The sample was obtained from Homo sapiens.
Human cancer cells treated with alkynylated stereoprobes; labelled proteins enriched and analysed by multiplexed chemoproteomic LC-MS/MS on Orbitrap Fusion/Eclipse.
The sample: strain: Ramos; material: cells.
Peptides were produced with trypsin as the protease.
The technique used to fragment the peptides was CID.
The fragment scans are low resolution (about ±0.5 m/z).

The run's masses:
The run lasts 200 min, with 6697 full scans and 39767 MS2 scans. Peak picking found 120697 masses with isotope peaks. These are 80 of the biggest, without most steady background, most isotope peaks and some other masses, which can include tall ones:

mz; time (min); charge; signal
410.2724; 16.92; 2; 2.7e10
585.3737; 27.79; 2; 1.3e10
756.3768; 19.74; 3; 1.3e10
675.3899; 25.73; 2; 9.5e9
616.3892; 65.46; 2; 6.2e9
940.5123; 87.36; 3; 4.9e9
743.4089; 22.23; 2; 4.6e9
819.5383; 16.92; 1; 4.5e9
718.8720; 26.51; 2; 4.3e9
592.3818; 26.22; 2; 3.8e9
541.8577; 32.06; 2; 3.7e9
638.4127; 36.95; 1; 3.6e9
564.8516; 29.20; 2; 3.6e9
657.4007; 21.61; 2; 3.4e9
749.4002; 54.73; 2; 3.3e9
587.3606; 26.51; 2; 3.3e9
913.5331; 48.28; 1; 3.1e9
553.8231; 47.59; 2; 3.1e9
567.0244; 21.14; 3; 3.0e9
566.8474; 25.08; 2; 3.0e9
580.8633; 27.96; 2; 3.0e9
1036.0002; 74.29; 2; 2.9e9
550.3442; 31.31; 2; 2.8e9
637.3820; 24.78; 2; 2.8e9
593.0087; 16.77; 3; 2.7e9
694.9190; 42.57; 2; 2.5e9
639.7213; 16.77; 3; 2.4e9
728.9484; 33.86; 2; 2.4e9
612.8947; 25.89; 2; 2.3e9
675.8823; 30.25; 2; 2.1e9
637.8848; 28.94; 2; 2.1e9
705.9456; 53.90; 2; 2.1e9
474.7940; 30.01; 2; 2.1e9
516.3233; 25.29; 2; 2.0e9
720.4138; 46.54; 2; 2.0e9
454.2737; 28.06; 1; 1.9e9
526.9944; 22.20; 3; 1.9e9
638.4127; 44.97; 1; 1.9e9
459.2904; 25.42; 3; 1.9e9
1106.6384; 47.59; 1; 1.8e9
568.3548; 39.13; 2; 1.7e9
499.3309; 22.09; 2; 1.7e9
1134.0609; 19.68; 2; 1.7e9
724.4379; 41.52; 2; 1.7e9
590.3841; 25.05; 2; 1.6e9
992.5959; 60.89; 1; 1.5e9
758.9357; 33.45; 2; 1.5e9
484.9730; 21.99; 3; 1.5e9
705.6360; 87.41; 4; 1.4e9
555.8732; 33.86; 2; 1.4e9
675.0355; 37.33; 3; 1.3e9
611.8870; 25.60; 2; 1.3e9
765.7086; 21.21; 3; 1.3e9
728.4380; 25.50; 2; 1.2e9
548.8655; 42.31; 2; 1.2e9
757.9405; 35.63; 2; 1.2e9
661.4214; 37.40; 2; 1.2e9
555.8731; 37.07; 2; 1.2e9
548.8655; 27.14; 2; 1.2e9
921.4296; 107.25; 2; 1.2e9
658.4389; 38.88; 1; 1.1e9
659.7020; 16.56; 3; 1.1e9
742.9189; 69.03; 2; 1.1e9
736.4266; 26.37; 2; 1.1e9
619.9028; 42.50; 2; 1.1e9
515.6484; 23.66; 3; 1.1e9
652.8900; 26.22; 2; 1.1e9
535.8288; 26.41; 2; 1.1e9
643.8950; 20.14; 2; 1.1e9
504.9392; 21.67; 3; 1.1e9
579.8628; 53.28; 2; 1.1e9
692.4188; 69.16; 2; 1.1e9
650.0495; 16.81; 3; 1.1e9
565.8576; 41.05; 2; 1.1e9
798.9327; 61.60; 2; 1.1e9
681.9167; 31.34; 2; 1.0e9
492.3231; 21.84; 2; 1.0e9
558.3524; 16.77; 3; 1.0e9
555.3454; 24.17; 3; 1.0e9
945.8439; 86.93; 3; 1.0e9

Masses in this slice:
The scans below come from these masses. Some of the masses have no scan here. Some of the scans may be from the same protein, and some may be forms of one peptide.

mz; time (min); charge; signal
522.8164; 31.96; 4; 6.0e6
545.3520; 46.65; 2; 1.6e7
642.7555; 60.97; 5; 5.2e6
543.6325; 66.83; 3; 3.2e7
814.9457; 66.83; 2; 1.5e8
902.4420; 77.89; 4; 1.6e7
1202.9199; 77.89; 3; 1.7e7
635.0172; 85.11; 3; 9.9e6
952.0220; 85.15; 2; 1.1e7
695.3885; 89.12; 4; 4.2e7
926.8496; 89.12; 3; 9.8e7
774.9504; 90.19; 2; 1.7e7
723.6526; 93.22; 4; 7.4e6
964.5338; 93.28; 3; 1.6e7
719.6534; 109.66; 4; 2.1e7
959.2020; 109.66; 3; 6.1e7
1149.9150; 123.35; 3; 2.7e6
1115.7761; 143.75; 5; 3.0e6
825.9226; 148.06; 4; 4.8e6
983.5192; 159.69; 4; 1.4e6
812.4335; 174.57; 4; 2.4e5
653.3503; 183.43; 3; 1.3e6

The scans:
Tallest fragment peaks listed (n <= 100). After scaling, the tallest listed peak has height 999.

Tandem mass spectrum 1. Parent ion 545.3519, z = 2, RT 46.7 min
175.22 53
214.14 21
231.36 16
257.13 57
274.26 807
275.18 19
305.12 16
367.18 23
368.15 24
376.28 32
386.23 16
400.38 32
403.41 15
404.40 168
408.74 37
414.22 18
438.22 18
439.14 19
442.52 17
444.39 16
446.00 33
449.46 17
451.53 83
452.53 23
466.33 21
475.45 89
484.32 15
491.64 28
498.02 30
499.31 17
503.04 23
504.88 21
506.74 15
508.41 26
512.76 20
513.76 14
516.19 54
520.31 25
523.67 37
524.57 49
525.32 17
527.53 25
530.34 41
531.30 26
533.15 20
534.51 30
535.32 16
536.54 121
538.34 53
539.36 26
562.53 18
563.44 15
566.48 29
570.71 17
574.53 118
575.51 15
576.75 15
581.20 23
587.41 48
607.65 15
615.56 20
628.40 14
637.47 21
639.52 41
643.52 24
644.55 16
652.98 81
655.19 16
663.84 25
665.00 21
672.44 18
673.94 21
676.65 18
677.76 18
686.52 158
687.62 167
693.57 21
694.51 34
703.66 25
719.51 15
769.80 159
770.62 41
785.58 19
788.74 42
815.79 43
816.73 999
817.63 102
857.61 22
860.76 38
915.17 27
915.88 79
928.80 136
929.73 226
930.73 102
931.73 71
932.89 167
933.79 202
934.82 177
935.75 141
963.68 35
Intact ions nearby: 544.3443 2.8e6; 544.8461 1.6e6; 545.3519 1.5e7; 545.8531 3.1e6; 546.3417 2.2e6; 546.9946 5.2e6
Assigned peaks: 175.22: y1+ | 274.26: y2+ | 615.56: y5+ | 686.52: y6+ | 404.40: b1+ | 475.45: b2+ | 574.53: b3+ | 687.62: b4+ | 816.73: b5+ | 536.54: precursor-H2O++ | 575.51: b3+ iso1 | 817.63: b5+ iso1
Assignment: [+304.2071]-VAVLEVR (98%)
Protein: MAX gene-associated protein (MGA, Q8IWI9)

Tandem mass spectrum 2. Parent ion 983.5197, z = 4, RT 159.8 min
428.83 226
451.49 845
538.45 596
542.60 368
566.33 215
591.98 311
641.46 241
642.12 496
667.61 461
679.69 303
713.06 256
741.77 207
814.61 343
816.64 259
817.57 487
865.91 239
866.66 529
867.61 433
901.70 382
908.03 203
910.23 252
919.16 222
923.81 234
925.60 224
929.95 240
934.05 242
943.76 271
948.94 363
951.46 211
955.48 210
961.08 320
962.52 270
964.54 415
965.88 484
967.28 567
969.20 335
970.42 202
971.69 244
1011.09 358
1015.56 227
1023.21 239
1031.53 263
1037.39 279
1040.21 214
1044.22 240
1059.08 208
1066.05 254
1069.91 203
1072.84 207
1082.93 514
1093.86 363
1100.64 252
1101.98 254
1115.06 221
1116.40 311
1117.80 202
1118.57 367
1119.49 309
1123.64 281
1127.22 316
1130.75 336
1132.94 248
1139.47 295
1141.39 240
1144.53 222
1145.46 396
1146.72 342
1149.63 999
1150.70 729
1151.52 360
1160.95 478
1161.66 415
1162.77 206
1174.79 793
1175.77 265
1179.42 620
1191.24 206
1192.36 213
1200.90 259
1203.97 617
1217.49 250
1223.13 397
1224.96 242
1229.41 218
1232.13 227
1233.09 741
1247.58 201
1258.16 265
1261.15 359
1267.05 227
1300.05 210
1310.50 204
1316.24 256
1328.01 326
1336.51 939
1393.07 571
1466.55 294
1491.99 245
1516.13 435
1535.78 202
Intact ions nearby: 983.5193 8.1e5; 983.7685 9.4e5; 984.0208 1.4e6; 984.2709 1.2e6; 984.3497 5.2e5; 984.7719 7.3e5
Assigned peaks: 451.49: y1+ | 538.45: y2+ | 667.61: y3+ | 814.61: y4+ | 901.70: y5+ | 1100.64: y17++ | 866.66: b14++ | 1258.16: b21++ | 1336.51: b23++ | 1393.07: b24++ | 1466.55: b25++ | 1516.13: b26++ | 971.69: b10-NH3+ | 1093.86: b18++ or y24+++ | 1200.90: b20++ or b12+
Assignment: NTPVSPGSTFPDVK[+304.2071]PDLEDVDGVLFVSFESK[+304.2071] (99%)
Protein: MAX gene-associated protein (MGA, Q8IWI9)

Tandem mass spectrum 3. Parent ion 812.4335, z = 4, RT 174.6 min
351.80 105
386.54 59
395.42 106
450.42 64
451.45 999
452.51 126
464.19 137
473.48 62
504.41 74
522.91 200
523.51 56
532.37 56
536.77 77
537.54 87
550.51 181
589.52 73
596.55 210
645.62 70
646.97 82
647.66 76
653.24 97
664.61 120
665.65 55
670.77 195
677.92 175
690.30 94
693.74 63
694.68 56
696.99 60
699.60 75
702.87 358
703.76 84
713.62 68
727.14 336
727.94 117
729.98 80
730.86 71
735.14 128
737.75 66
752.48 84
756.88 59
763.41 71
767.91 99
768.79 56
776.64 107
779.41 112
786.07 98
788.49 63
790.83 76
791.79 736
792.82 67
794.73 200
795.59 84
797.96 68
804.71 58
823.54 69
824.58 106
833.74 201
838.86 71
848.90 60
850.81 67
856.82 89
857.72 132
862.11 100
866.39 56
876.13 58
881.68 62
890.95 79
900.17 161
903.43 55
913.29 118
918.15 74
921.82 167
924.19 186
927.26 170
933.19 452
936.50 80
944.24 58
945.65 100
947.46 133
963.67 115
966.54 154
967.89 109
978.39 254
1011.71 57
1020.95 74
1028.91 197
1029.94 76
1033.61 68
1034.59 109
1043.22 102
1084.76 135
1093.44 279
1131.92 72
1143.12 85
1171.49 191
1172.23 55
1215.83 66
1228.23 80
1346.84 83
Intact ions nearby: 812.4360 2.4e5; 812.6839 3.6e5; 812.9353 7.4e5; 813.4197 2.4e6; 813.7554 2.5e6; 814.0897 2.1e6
Assigned peaks: 451.45: y1+ | 550.51: y2+ | 664.61: y3+ | 646.97: y8++ | 833.74: y11++ | 947.46: y13++ | 1028.91: y14++ | 1093.44: y15++ | 589.52: b3+ | 963.67: b7+ | 735.14: b11++ | 791.79: b12++ | 921.82: b14++ | 978.39: b15++ | 1171.49: b18++ | 776.64: y4-NH3+ | 945.65: b7-H2O+ | 504.41: a2+ | 452.51: y1+ iso1 | 665.65: y3+ iso1
Assignment: [+304.2071]-LNGLSSSVEYNIMELEQELENVK[+304.2071] (99%)
Protein: Limb region 1 protein homolog (LMBR1, Q8WVP7)

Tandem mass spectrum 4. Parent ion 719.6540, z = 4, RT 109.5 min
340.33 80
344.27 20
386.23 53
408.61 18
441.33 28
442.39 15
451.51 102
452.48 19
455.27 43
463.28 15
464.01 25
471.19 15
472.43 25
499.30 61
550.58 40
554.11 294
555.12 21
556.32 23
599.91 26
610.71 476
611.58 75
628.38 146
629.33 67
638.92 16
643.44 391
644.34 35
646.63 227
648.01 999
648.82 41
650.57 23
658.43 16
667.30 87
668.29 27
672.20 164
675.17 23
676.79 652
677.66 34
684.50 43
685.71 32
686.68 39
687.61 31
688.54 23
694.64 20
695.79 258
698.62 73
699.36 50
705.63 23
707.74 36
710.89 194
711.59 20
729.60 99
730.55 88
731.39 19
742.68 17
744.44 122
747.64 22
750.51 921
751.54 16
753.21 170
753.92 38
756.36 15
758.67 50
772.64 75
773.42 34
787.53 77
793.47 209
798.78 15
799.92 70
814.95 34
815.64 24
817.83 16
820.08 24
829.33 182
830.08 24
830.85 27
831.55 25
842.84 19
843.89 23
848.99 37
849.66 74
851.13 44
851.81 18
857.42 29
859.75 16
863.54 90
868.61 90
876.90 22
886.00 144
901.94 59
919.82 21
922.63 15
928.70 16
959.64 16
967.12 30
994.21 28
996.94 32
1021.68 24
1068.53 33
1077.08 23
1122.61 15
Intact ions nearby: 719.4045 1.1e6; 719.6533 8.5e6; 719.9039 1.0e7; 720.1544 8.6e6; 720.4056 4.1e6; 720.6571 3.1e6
Assigned peaks: 451.51: y1+ | 550.58: y2+ | 815.64: y4+ | 554.11: y6++ | 610.71: y7++ | 667.30: y8++ | 695.79: y9++ | 753.21: y10++ | 646.63: y11+++ | 750.51: y14+++ | 793.47: y15+++ | 863.54: y17+++ | 386.23: b3+ | 499.30: b4+ | 628.38: b5+ | 729.60: b6+ | 829.33: b12++ | 452.48: y1+ iso1 | 629.33: b5+ iso1
Assignment: [+42.0106]-MDPLETPIK[+304.2071]DGILYQQHVK[+304.2071] (99%)
Protein: Docking protein 3 (DOK3, Q7L591)

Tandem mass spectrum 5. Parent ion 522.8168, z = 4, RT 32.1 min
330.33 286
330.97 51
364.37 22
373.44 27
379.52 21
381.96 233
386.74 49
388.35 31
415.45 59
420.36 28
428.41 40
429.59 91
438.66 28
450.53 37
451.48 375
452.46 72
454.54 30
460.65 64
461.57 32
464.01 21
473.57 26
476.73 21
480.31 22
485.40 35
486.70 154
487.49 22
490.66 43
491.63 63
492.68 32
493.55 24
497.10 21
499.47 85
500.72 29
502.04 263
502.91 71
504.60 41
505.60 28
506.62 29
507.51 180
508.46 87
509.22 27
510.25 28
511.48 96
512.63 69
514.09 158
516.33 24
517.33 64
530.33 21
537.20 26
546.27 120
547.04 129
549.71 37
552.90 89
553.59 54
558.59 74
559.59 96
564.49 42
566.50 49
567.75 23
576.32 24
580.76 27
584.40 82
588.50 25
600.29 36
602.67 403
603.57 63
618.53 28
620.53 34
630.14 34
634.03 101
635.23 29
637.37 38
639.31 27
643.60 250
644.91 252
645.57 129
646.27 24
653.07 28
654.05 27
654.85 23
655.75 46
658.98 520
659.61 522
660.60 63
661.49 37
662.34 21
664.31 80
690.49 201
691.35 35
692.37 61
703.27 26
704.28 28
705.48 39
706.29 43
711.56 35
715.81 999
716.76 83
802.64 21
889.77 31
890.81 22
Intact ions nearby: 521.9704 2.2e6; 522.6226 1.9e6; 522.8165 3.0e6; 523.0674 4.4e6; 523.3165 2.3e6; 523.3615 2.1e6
Assigned peaks: 451.48: y1+ | 659.61: y3+ | 330.33: y3++ | 664.31: y9++ | 381.96: b4++ | 546.27: b7++ | 602.67: b8++ | 658.98: b9++ | 715.81: b10++ | 452.46: y1+ iso1 | 660.60: y3+ iso1
Assignment: [+304.2071]-ERGDQTVLILHAK[+304.2071] (98%)
Protein: Recombining binding protein suppressor of hairless (RBPJ, Q06330)

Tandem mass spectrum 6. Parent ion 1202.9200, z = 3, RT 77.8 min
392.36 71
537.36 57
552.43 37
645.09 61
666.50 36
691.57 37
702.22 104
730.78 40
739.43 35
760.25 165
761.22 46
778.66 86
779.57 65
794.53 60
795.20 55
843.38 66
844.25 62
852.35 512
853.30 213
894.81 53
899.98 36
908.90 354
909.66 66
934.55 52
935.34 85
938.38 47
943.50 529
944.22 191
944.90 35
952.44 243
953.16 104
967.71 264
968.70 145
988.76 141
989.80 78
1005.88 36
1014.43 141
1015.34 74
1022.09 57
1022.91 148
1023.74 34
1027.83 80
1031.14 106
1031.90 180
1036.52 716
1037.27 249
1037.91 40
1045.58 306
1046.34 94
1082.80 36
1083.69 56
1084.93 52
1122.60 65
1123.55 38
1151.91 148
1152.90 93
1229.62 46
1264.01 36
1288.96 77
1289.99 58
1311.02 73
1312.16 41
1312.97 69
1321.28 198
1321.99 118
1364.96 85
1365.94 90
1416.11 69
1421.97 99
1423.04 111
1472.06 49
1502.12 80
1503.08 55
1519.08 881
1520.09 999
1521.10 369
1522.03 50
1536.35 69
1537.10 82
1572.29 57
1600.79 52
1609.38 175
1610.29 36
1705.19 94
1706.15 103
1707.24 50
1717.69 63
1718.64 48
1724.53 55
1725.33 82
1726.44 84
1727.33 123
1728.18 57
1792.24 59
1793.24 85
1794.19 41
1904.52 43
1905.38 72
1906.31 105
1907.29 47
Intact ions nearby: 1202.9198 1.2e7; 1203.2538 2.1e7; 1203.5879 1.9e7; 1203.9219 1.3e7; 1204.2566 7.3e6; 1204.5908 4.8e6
Assigned peaks: 537.36: y4+ | 666.50: y5+ | 967.71: y8+ | 1082.80: y9+ | 1364.96: y12+ | 1421.97: y13+ | 1519.08: y14+ | 760.25: y14++ | 1705.19: y15+ | 953.16: y17++ | 392.36: b1+ | 691.57: b4+ | 778.66: b5+ | 988.76: b7+ | 1151.91: b8+ | 1288.96: b9+ | 645.09: b9++ | 702.22: b10++ | 730.78: b11++ | 852.35: b13++ | 908.90: b14++ | 952.44: b15++ | 944.22: y25+++ or y17-H2O++ | 968.70: y8+ iso1 | 989.80: b7+ iso1 | 1152.90: b8+ iso1 | 1289.99: b9+ iso1 | 1365.94: y12+ iso1 | 1520.09: y14+ iso1 | 1706.15: y15+ iso1
Assignment: [+304.2071]-SPTTSPIYHNGQDLSWPGPANDSTLEAQYR (99%)
Protein: Docking protein 3 (DOK3, Q7L591)

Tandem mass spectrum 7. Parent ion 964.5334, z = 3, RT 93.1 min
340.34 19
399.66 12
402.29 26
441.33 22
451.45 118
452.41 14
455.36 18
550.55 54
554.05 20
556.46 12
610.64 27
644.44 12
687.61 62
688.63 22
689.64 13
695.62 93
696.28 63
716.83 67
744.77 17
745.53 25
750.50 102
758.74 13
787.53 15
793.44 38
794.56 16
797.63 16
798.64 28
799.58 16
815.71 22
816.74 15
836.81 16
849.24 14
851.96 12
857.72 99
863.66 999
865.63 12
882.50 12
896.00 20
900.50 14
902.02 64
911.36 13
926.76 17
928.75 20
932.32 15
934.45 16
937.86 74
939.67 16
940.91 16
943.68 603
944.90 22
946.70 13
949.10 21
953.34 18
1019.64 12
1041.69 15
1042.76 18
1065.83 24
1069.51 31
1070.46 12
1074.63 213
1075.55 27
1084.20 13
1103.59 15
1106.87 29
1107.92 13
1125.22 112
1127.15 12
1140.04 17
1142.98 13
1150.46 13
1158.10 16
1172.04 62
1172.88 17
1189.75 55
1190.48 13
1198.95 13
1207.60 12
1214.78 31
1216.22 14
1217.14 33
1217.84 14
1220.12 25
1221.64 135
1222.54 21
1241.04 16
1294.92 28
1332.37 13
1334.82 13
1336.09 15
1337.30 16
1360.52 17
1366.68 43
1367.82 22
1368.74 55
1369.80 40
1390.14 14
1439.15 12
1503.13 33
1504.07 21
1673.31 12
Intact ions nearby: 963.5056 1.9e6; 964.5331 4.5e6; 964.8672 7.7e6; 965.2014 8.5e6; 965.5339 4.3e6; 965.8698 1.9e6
Relative to scan 4, this peptide measures about 15.99 Da heavier. The peaks in common include scan 4's y1+, y2+, y4+, y7++, y9++, y14+++ and y17+++. Shifted by that mass: that scan's b3+ to 402.29, b6+ to 745.53.
Assigned peaks: 451.45: y1+ | 550.55: y2+ | 687.61: y3+ | 815.71: y4+ | 943.68: y5+ | 1106.87: y6+ | 610.64: y7++ | 695.62: y9++ | 1074.63: y13++ | 750.50: y14+++ | 863.66: y17+++ | 402.29: b3+ | 745.53: b6+ | 798.64: y4-NH3+ | 452.41: y1+ iso1 | 688.63: y3+ iso1 | 799.58: y4-NH3+ iso1 | 816.74: y4+ iso1 | 1107.92: y6+ iso1
Assignment: [+42.0106]-M[+15.9949]DPLETPIK[+304.2071]DGILYQQHVK[+304.2071] (99%)
Protein: Docking protein 3 (DOK3, Q7L591)

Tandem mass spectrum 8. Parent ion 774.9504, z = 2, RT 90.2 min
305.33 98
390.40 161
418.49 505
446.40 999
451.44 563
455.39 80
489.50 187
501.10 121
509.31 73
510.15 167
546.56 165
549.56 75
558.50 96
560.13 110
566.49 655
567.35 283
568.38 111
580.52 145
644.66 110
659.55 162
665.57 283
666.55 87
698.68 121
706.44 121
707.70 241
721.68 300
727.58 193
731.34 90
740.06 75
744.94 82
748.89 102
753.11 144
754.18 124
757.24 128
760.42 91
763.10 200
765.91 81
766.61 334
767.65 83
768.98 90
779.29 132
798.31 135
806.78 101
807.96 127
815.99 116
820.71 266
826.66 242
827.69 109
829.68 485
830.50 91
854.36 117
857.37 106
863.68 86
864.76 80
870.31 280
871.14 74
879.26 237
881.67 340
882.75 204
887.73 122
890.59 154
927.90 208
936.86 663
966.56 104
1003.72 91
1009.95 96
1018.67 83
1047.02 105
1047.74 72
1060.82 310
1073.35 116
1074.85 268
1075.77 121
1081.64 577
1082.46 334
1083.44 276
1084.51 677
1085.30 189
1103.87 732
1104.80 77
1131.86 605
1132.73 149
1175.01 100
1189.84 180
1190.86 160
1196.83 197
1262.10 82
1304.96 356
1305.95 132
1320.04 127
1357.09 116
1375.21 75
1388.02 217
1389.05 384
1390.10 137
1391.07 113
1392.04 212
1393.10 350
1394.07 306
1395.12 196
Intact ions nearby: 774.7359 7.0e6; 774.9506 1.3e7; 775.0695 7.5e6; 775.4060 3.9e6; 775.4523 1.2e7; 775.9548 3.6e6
Assigned peaks: 446.40: y4+ | 890.59: y8+ | 1003.72: y9+ | 1060.82: y10+ | 1131.86: y11+ | 566.49: y11++ | 418.49: b1+ | 489.50: b2+ | 546.56: b3+ | 659.55: b4+ | 887.73: b6+ | 1103.87: b8+ | 1175.01: b9+ | 1375.21: b11+ | 390.40: a1+ | 1104.80: b8+ iso1 | 1132.73: y11+ iso1
Assignment: [+304.2071]-LAGLDITDASLR (99%)
Protein: Lysine-specific demethylase 2B (KDM2B, Q8NHM5)

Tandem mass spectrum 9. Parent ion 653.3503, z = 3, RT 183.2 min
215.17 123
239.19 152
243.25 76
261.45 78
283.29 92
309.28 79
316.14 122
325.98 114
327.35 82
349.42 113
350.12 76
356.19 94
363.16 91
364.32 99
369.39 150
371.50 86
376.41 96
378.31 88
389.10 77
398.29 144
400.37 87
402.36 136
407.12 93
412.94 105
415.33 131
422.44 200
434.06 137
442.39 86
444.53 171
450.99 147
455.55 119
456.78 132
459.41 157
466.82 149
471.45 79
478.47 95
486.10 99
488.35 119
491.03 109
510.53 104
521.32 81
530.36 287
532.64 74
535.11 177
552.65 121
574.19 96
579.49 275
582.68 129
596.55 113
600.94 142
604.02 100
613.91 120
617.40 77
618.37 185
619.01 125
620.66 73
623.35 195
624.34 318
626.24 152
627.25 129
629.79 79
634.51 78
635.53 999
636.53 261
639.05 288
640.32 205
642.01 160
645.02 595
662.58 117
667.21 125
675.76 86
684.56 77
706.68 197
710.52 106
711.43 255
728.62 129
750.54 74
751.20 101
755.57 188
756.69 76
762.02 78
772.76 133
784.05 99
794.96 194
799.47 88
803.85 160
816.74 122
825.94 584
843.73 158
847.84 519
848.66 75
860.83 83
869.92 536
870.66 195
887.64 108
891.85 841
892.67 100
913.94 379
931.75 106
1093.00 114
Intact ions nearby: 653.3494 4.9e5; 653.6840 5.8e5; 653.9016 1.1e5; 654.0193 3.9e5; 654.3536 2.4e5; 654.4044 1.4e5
Assigned peaks: nothing assigned
Assignment: no peptide assigned

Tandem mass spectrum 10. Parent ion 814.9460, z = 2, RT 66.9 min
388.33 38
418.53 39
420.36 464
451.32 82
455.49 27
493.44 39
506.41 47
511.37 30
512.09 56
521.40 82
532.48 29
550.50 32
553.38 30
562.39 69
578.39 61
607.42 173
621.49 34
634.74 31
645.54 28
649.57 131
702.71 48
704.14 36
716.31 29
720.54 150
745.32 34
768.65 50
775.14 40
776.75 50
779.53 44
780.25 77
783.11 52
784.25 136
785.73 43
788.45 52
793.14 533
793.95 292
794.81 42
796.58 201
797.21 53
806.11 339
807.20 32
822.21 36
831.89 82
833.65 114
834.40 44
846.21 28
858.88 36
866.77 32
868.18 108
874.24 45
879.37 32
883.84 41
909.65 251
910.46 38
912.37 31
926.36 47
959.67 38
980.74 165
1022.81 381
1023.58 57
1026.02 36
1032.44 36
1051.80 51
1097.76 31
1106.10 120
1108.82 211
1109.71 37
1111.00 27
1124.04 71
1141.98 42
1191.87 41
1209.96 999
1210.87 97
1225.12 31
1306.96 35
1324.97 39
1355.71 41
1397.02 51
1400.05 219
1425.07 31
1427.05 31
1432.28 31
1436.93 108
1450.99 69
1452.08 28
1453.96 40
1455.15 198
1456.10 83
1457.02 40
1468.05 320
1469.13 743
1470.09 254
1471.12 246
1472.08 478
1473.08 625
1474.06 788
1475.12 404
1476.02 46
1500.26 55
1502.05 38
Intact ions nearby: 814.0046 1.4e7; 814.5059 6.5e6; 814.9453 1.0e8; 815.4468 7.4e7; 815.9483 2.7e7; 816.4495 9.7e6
Assigned peaks: 506.41: y4+ | 607.42: y5+ | 720.54: y6+ | 833.65: y7+ | 980.74: y8+ | 1051.80: y9+ | 1108.82: y10+ | 1209.96: y11+ | 420.36: b1+ | 521.40: b2+ | 578.39: b3+ | 649.57: b4+ | 796.58: b5+ | 909.65: b6+ | 1022.81: b7+ | 388.33: y3-NH3+ | 1191.87: y11-H2O+ | 1436.93: b11-H2O+ | 493.44: a2+ | 550.50: a3+ | 621.49: a4+ | 768.65: a5+ | 806.11: precursor-H2O++ | 910.46: b6+ iso1 | 1109.71: y10+ iso1 | 1210.87: y11+ iso1
Assignment: [+304.2071]-DTGAFLLTTTER (99%)
Protein: Docking protein 3 (DOK3, Q7L591)

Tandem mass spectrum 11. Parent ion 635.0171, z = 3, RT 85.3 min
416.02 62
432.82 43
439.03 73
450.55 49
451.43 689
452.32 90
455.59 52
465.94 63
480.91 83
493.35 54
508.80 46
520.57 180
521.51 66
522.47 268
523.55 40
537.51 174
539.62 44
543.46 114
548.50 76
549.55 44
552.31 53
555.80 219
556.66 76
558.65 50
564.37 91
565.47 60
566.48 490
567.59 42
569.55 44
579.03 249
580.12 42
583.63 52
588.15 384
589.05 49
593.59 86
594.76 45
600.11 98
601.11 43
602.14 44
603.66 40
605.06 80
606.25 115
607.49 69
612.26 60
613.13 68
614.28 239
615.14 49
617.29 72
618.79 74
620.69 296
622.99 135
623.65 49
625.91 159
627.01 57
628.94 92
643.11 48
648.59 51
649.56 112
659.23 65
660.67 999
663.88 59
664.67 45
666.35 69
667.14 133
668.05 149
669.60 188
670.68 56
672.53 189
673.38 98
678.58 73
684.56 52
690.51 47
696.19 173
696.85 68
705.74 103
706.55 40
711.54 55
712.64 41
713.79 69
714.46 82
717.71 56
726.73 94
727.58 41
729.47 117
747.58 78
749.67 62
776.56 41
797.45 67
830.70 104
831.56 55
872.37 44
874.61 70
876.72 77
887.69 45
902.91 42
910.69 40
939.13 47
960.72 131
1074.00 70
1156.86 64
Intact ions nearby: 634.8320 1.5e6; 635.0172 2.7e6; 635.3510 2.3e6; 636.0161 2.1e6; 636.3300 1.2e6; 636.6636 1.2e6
Assigned peaks: 451.43: y1+ | 566.48: y2+ | 729.47: y3+ | 830.70: y4+ | 668.05: y8++ | 684.56: b3+ | 797.45: b4+ | 960.72: b5+ | 480.91: b5++ | 537.51: b6++ | 588.15: b7++ | 669.60: b8++ | 711.54: y3-H2O+ | 579.03: b7-H2O++ | 660.67: b8-H2O++ | 452.32: y1+ iso1 | 567.59: y2+ iso1 | 831.56: y4+ iso1
Assignment: [+304.2071]-TYDLYITYDK[+304.2071] (99%)
Protein: Ubiquitin-like-conjugating enzyme ATG3 (ATG3, Q9NT62)

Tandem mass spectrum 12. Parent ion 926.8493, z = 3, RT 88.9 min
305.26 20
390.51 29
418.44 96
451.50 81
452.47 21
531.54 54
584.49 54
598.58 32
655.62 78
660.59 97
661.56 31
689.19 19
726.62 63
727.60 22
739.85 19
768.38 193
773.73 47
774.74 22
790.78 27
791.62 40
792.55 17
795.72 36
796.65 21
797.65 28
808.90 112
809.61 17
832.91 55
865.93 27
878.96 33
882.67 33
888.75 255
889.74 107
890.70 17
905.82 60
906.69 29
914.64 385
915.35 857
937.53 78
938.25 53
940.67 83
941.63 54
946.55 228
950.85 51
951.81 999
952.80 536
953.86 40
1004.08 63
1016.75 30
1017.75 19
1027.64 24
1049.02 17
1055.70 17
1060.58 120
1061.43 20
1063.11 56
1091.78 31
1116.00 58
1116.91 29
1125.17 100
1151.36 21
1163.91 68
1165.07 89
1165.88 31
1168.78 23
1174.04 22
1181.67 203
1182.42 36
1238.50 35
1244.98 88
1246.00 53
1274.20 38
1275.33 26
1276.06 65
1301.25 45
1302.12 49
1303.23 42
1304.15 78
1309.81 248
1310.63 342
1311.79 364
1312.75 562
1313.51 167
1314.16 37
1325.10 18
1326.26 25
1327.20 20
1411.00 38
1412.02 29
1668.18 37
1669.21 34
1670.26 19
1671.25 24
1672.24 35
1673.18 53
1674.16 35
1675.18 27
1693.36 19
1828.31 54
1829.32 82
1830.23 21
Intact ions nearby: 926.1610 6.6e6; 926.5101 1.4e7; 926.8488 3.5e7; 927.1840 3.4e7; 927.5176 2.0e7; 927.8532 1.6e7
Assigned peaks: 451.50: y1+ | 598.58: y2+ | 655.62: y3+ | 726.62: y4+ | 951.81: y6+ | 1163.91: y8+ | 768.38: y12++ | 418.44: b1+ | 531.54: b2+ | 660.59: b3+ | 773.73: b4+ | 888.75: b5+ | 1016.75: b6+ | 1244.98: b8+ | 808.90: b12++ | 914.64: b14++ | 1165.07: b19++ | 390.51: a1+ | 452.47: y1+ iso1 | 661.56: b3+ iso1 | 727.60: y4+ iso1 | 774.74: b4+ iso1 | 889.74: b5+ iso1 | 952.80: y6+ iso1 | 1017.75: b6+ iso1 | 1246.00: b8+ iso1
Assignment: [+304.2071]-LLELDQVEGTGRPDPQAGFK[+304.2071] (99%)
Protein: Docking protein 3 (DOK3, Q7L591)

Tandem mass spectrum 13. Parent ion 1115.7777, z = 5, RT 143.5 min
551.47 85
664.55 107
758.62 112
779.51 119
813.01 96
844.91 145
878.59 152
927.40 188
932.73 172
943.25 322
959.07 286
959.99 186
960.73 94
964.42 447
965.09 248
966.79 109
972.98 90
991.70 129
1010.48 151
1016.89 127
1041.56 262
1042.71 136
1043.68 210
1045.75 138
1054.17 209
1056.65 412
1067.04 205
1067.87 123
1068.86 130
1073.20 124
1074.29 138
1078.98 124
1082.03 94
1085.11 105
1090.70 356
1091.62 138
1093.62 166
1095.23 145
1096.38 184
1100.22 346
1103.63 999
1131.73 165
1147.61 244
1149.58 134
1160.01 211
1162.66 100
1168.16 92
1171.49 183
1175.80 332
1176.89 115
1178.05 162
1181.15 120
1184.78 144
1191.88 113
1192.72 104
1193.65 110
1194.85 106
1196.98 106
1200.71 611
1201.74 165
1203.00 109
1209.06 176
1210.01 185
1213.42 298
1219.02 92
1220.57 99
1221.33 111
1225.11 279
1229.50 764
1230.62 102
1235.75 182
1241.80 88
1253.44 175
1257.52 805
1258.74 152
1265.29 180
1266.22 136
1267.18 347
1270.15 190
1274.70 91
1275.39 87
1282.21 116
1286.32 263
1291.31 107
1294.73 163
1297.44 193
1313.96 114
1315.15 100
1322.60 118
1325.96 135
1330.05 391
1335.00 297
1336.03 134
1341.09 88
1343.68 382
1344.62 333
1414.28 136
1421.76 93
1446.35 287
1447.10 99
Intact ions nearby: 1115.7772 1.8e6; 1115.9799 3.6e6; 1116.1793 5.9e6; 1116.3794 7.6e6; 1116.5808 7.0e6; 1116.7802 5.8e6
Assigned peaks: nothing assigned
Assignment: unidentified

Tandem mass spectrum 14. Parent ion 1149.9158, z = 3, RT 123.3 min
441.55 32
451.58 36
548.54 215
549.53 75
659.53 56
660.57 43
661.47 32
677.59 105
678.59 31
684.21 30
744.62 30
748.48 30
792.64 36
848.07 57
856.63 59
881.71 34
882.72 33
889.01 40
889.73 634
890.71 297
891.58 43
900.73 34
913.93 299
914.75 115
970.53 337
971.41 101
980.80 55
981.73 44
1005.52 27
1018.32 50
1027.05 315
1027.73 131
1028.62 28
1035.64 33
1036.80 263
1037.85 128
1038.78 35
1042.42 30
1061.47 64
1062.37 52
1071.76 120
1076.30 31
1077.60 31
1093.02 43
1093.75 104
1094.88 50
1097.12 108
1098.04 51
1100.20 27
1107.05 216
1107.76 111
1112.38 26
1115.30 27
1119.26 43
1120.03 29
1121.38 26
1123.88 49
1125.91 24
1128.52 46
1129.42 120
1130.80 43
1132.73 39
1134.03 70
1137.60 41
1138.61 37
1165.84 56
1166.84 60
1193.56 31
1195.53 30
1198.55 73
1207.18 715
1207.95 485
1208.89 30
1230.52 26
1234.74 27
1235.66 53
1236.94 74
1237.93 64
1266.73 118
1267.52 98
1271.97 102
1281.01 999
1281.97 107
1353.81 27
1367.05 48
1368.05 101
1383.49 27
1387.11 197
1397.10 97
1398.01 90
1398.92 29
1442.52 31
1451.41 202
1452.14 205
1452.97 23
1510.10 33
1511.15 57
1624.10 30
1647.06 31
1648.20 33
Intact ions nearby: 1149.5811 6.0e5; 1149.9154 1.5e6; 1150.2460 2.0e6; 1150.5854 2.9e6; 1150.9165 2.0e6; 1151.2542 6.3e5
Assigned peaks: 451.58: y1+ | 548.54: y2+ | 677.59: y3+ | 792.64: y4+ | 889.73: y5+ | 1036.80: y6+ | 1165.84: y7+ | 1234.74: y19++ | 744.62: b3+ | 881.71: b4+ | 980.80: b5+ | 1093.75: b6+ | 913.93: b13++ | 659.53: y3-H2O+ | 549.53: y2+ iso1 | 678.59: y3+ iso1 | 890.71: y5+ iso1 | 981.73: b5+ iso1 | 1037.85: y6+ iso1 | 1094.88: b6+ iso1
Assignment: [+304.2071]-LYYHVLGTDQSEDILC[+57.0215]AEFPDEPK[+304.2071] (99%)
Protein: Prolyl endopeptidase (PREP, P48147)

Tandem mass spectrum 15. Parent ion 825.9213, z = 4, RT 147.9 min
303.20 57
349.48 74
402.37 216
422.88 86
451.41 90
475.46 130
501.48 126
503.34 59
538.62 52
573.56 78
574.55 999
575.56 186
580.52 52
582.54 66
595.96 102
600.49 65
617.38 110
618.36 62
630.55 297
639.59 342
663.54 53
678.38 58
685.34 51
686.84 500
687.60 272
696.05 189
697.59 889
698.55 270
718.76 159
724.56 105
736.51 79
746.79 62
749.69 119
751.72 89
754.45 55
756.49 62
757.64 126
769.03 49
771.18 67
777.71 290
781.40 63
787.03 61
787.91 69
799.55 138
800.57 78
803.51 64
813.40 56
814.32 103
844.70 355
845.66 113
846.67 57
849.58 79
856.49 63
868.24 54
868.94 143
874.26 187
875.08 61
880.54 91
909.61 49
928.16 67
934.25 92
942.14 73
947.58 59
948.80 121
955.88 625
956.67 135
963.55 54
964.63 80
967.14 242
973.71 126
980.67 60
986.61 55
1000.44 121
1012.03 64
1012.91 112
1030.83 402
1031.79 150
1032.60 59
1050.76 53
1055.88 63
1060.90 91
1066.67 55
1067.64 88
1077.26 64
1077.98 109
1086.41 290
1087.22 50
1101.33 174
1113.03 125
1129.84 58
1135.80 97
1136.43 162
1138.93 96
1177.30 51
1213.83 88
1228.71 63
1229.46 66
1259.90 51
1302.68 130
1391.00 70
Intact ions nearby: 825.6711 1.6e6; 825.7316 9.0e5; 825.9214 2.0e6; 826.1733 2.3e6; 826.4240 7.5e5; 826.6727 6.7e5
Assigned peaks: 402.37: y3+ | 501.48: y4+ | 600.49: y5+ | 697.59: y6+ | 844.70: y7+ | 422.88: y7++ | 973.71: y8+ | 1030.83: y9+ | 1129.84: y10+ | 787.03: y13++ | 874.26: y15++ | 955.88: y16++ | 1055.88: y18++ | 1113.03: y19++ | 1177.30: y20++ | 475.46: b2+ | 574.55: b3+ | 947.58: b6+ | 639.59: b9++ | 1391.00: b10+ | 1086.41: b16++ | 1135.80: b17++ | 1228.71: b19++ | 582.54: y5-H2O+ | 948.80: b14-H2O++ | 575.56: b3+ iso1 | 698.55: y6+ iso1 | 845.66: y7+ iso1 | 1031.79: y9+ iso1
Assignment: [+304.2071]-GLVPM[+15.9949]EENSIYSSWQEVGEFPVVVQR isolated at M+1 (85%) / [+304.2071]-GLVP[+15.9949]MEENSIYSSWQEVGEFPVVVQR isolated at M+1 (10%)
Protein: Docking protein 3 (DOK3, Q7L591)

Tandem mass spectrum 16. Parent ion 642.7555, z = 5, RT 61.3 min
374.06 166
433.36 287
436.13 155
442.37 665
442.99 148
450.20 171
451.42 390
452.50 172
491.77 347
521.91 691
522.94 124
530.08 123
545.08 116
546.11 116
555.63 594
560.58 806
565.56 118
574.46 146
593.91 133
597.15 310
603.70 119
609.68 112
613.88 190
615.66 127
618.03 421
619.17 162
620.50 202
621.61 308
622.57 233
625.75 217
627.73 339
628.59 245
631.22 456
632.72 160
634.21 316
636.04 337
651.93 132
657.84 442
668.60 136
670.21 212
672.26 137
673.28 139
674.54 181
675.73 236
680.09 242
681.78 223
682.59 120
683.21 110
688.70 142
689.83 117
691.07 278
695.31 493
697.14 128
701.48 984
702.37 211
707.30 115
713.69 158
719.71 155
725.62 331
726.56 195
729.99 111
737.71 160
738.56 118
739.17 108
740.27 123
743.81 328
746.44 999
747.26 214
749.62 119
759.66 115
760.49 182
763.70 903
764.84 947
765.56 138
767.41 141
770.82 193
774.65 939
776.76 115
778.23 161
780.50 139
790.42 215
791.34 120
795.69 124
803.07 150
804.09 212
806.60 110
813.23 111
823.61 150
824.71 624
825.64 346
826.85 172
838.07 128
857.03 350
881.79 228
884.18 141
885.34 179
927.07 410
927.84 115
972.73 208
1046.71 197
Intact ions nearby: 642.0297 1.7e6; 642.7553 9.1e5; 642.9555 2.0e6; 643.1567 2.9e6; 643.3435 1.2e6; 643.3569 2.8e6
Assigned peaks: 451.42: y1+ | 725.62: y7++ | 555.63: b7++ | 824.71: b11++ | 433.36: b1+ or y1-H2O+
Assignment: [+304.2071]-QPLTVEHMYEDISQDHVK[+304.2071]K[+304.2071] (99%)
Protein: Ubiquitin-like-conjugating enzyme ATG3 (ATG3, Q9NT62)

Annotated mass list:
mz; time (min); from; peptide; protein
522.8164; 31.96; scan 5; [+304.2071]-ERGDQTVLILHAK[+304.2071]; RBPJ
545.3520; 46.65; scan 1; [+304.2071]-VAVLEVR; MGA
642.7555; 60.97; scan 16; [+304.2071]-QPLTVEHMYEDISQDHVK[+304.2071]K[+304.2071]; ATG3
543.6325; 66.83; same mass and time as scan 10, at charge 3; [+304.2071]-DTGAFLLTTTER; DOK3
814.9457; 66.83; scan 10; [+304.2071]-DTGAFLLTTTER; DOK3
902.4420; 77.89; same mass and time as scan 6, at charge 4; [+304.2071]-SPTTSPIYHNGQDLSWPGPANDSTLEAQYR; DOK3
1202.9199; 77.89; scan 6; [+304.2071]-SPTTSPIYHNGQDLSWPGPANDSTLEAQYR; DOK3
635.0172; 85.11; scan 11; [+304.2071]-TYDLYITYDK[+304.2071]; ATG3
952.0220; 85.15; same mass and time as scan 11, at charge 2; [+304.2071]-TYDLYITYDK[+304.2071]; ATG3
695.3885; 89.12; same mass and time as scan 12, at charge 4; [+304.2071]-LLELDQVEGTGRPDPQAGFK[+304.2071]; DOK3
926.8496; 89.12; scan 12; [+304.2071]-LLELDQVEGTGRPDPQAGFK[+304.2071]; DOK3
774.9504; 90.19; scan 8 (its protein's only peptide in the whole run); [+304.2071]-LAGLDITDASLR; KDM2B (rests on one peptide)
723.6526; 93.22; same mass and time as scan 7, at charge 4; [+42.0106]-M[+15.9949]DPLETPIK[+304.2071]DGILYQQHVK[+304.2071]; DOK3
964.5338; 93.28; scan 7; [+42.0106]-M[+15.9949]DPLETPIK[+304.2071]DGILYQQHVK[+304.2071]; DOK3
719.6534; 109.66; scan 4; [+42.0106]-MDPLETPIK[+304.2071]DGILYQQHVK[+304.2071]; DOK3
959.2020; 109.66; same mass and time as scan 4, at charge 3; [+42.0106]-MDPLETPIK[+304.2071]DGILYQQHVK[+304.2071]; DOK3
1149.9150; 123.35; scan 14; [+304.2071]-LYYHVLGTDQSEDILC[+57.0215]AEFPDEPK[+304.2071]; PREP
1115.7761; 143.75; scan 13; not assigned; -
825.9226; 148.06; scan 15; [+304.2071]-GLVPM[+15.9949]EENSIYSSWQEVGEFPVVVQR isolated at M+1 (site uncertain); DOK3
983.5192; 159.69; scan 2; NTPVSPGSTFPDVK[+304.2071]PDLEDVDGVLFVSFESK[+304.2071]; MGA
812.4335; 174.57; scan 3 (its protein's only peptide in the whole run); [+304.2071]-LNGLSSSVEYNIMELEQELENVK[+304.2071]; LMBR1 (rests on one peptide)
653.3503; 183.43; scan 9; not assigned; -

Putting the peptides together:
- Scans 1 and 2: 2 peptides of MAX gene-associated protein (MGA, Q8IWI9). These scans cover residues 641-671 and 2081-2087 of its 3065 residues.
- Scans 4, 6, 7, 10, 12 and 15: 5 peptides of Docking protein 3 (DOK3, Q7L591). These scans cover residues 57-75, 147-158, 198-223, 425-454 and 456-475 of its 496 residues.
- Scans 11 and 16: 2 peptides of Ubiquitin-like-conjugating enzyme ATG3 (ATG3, Q9NT62). These scans cover residues 199-208 and 225-243 of its 314 residues.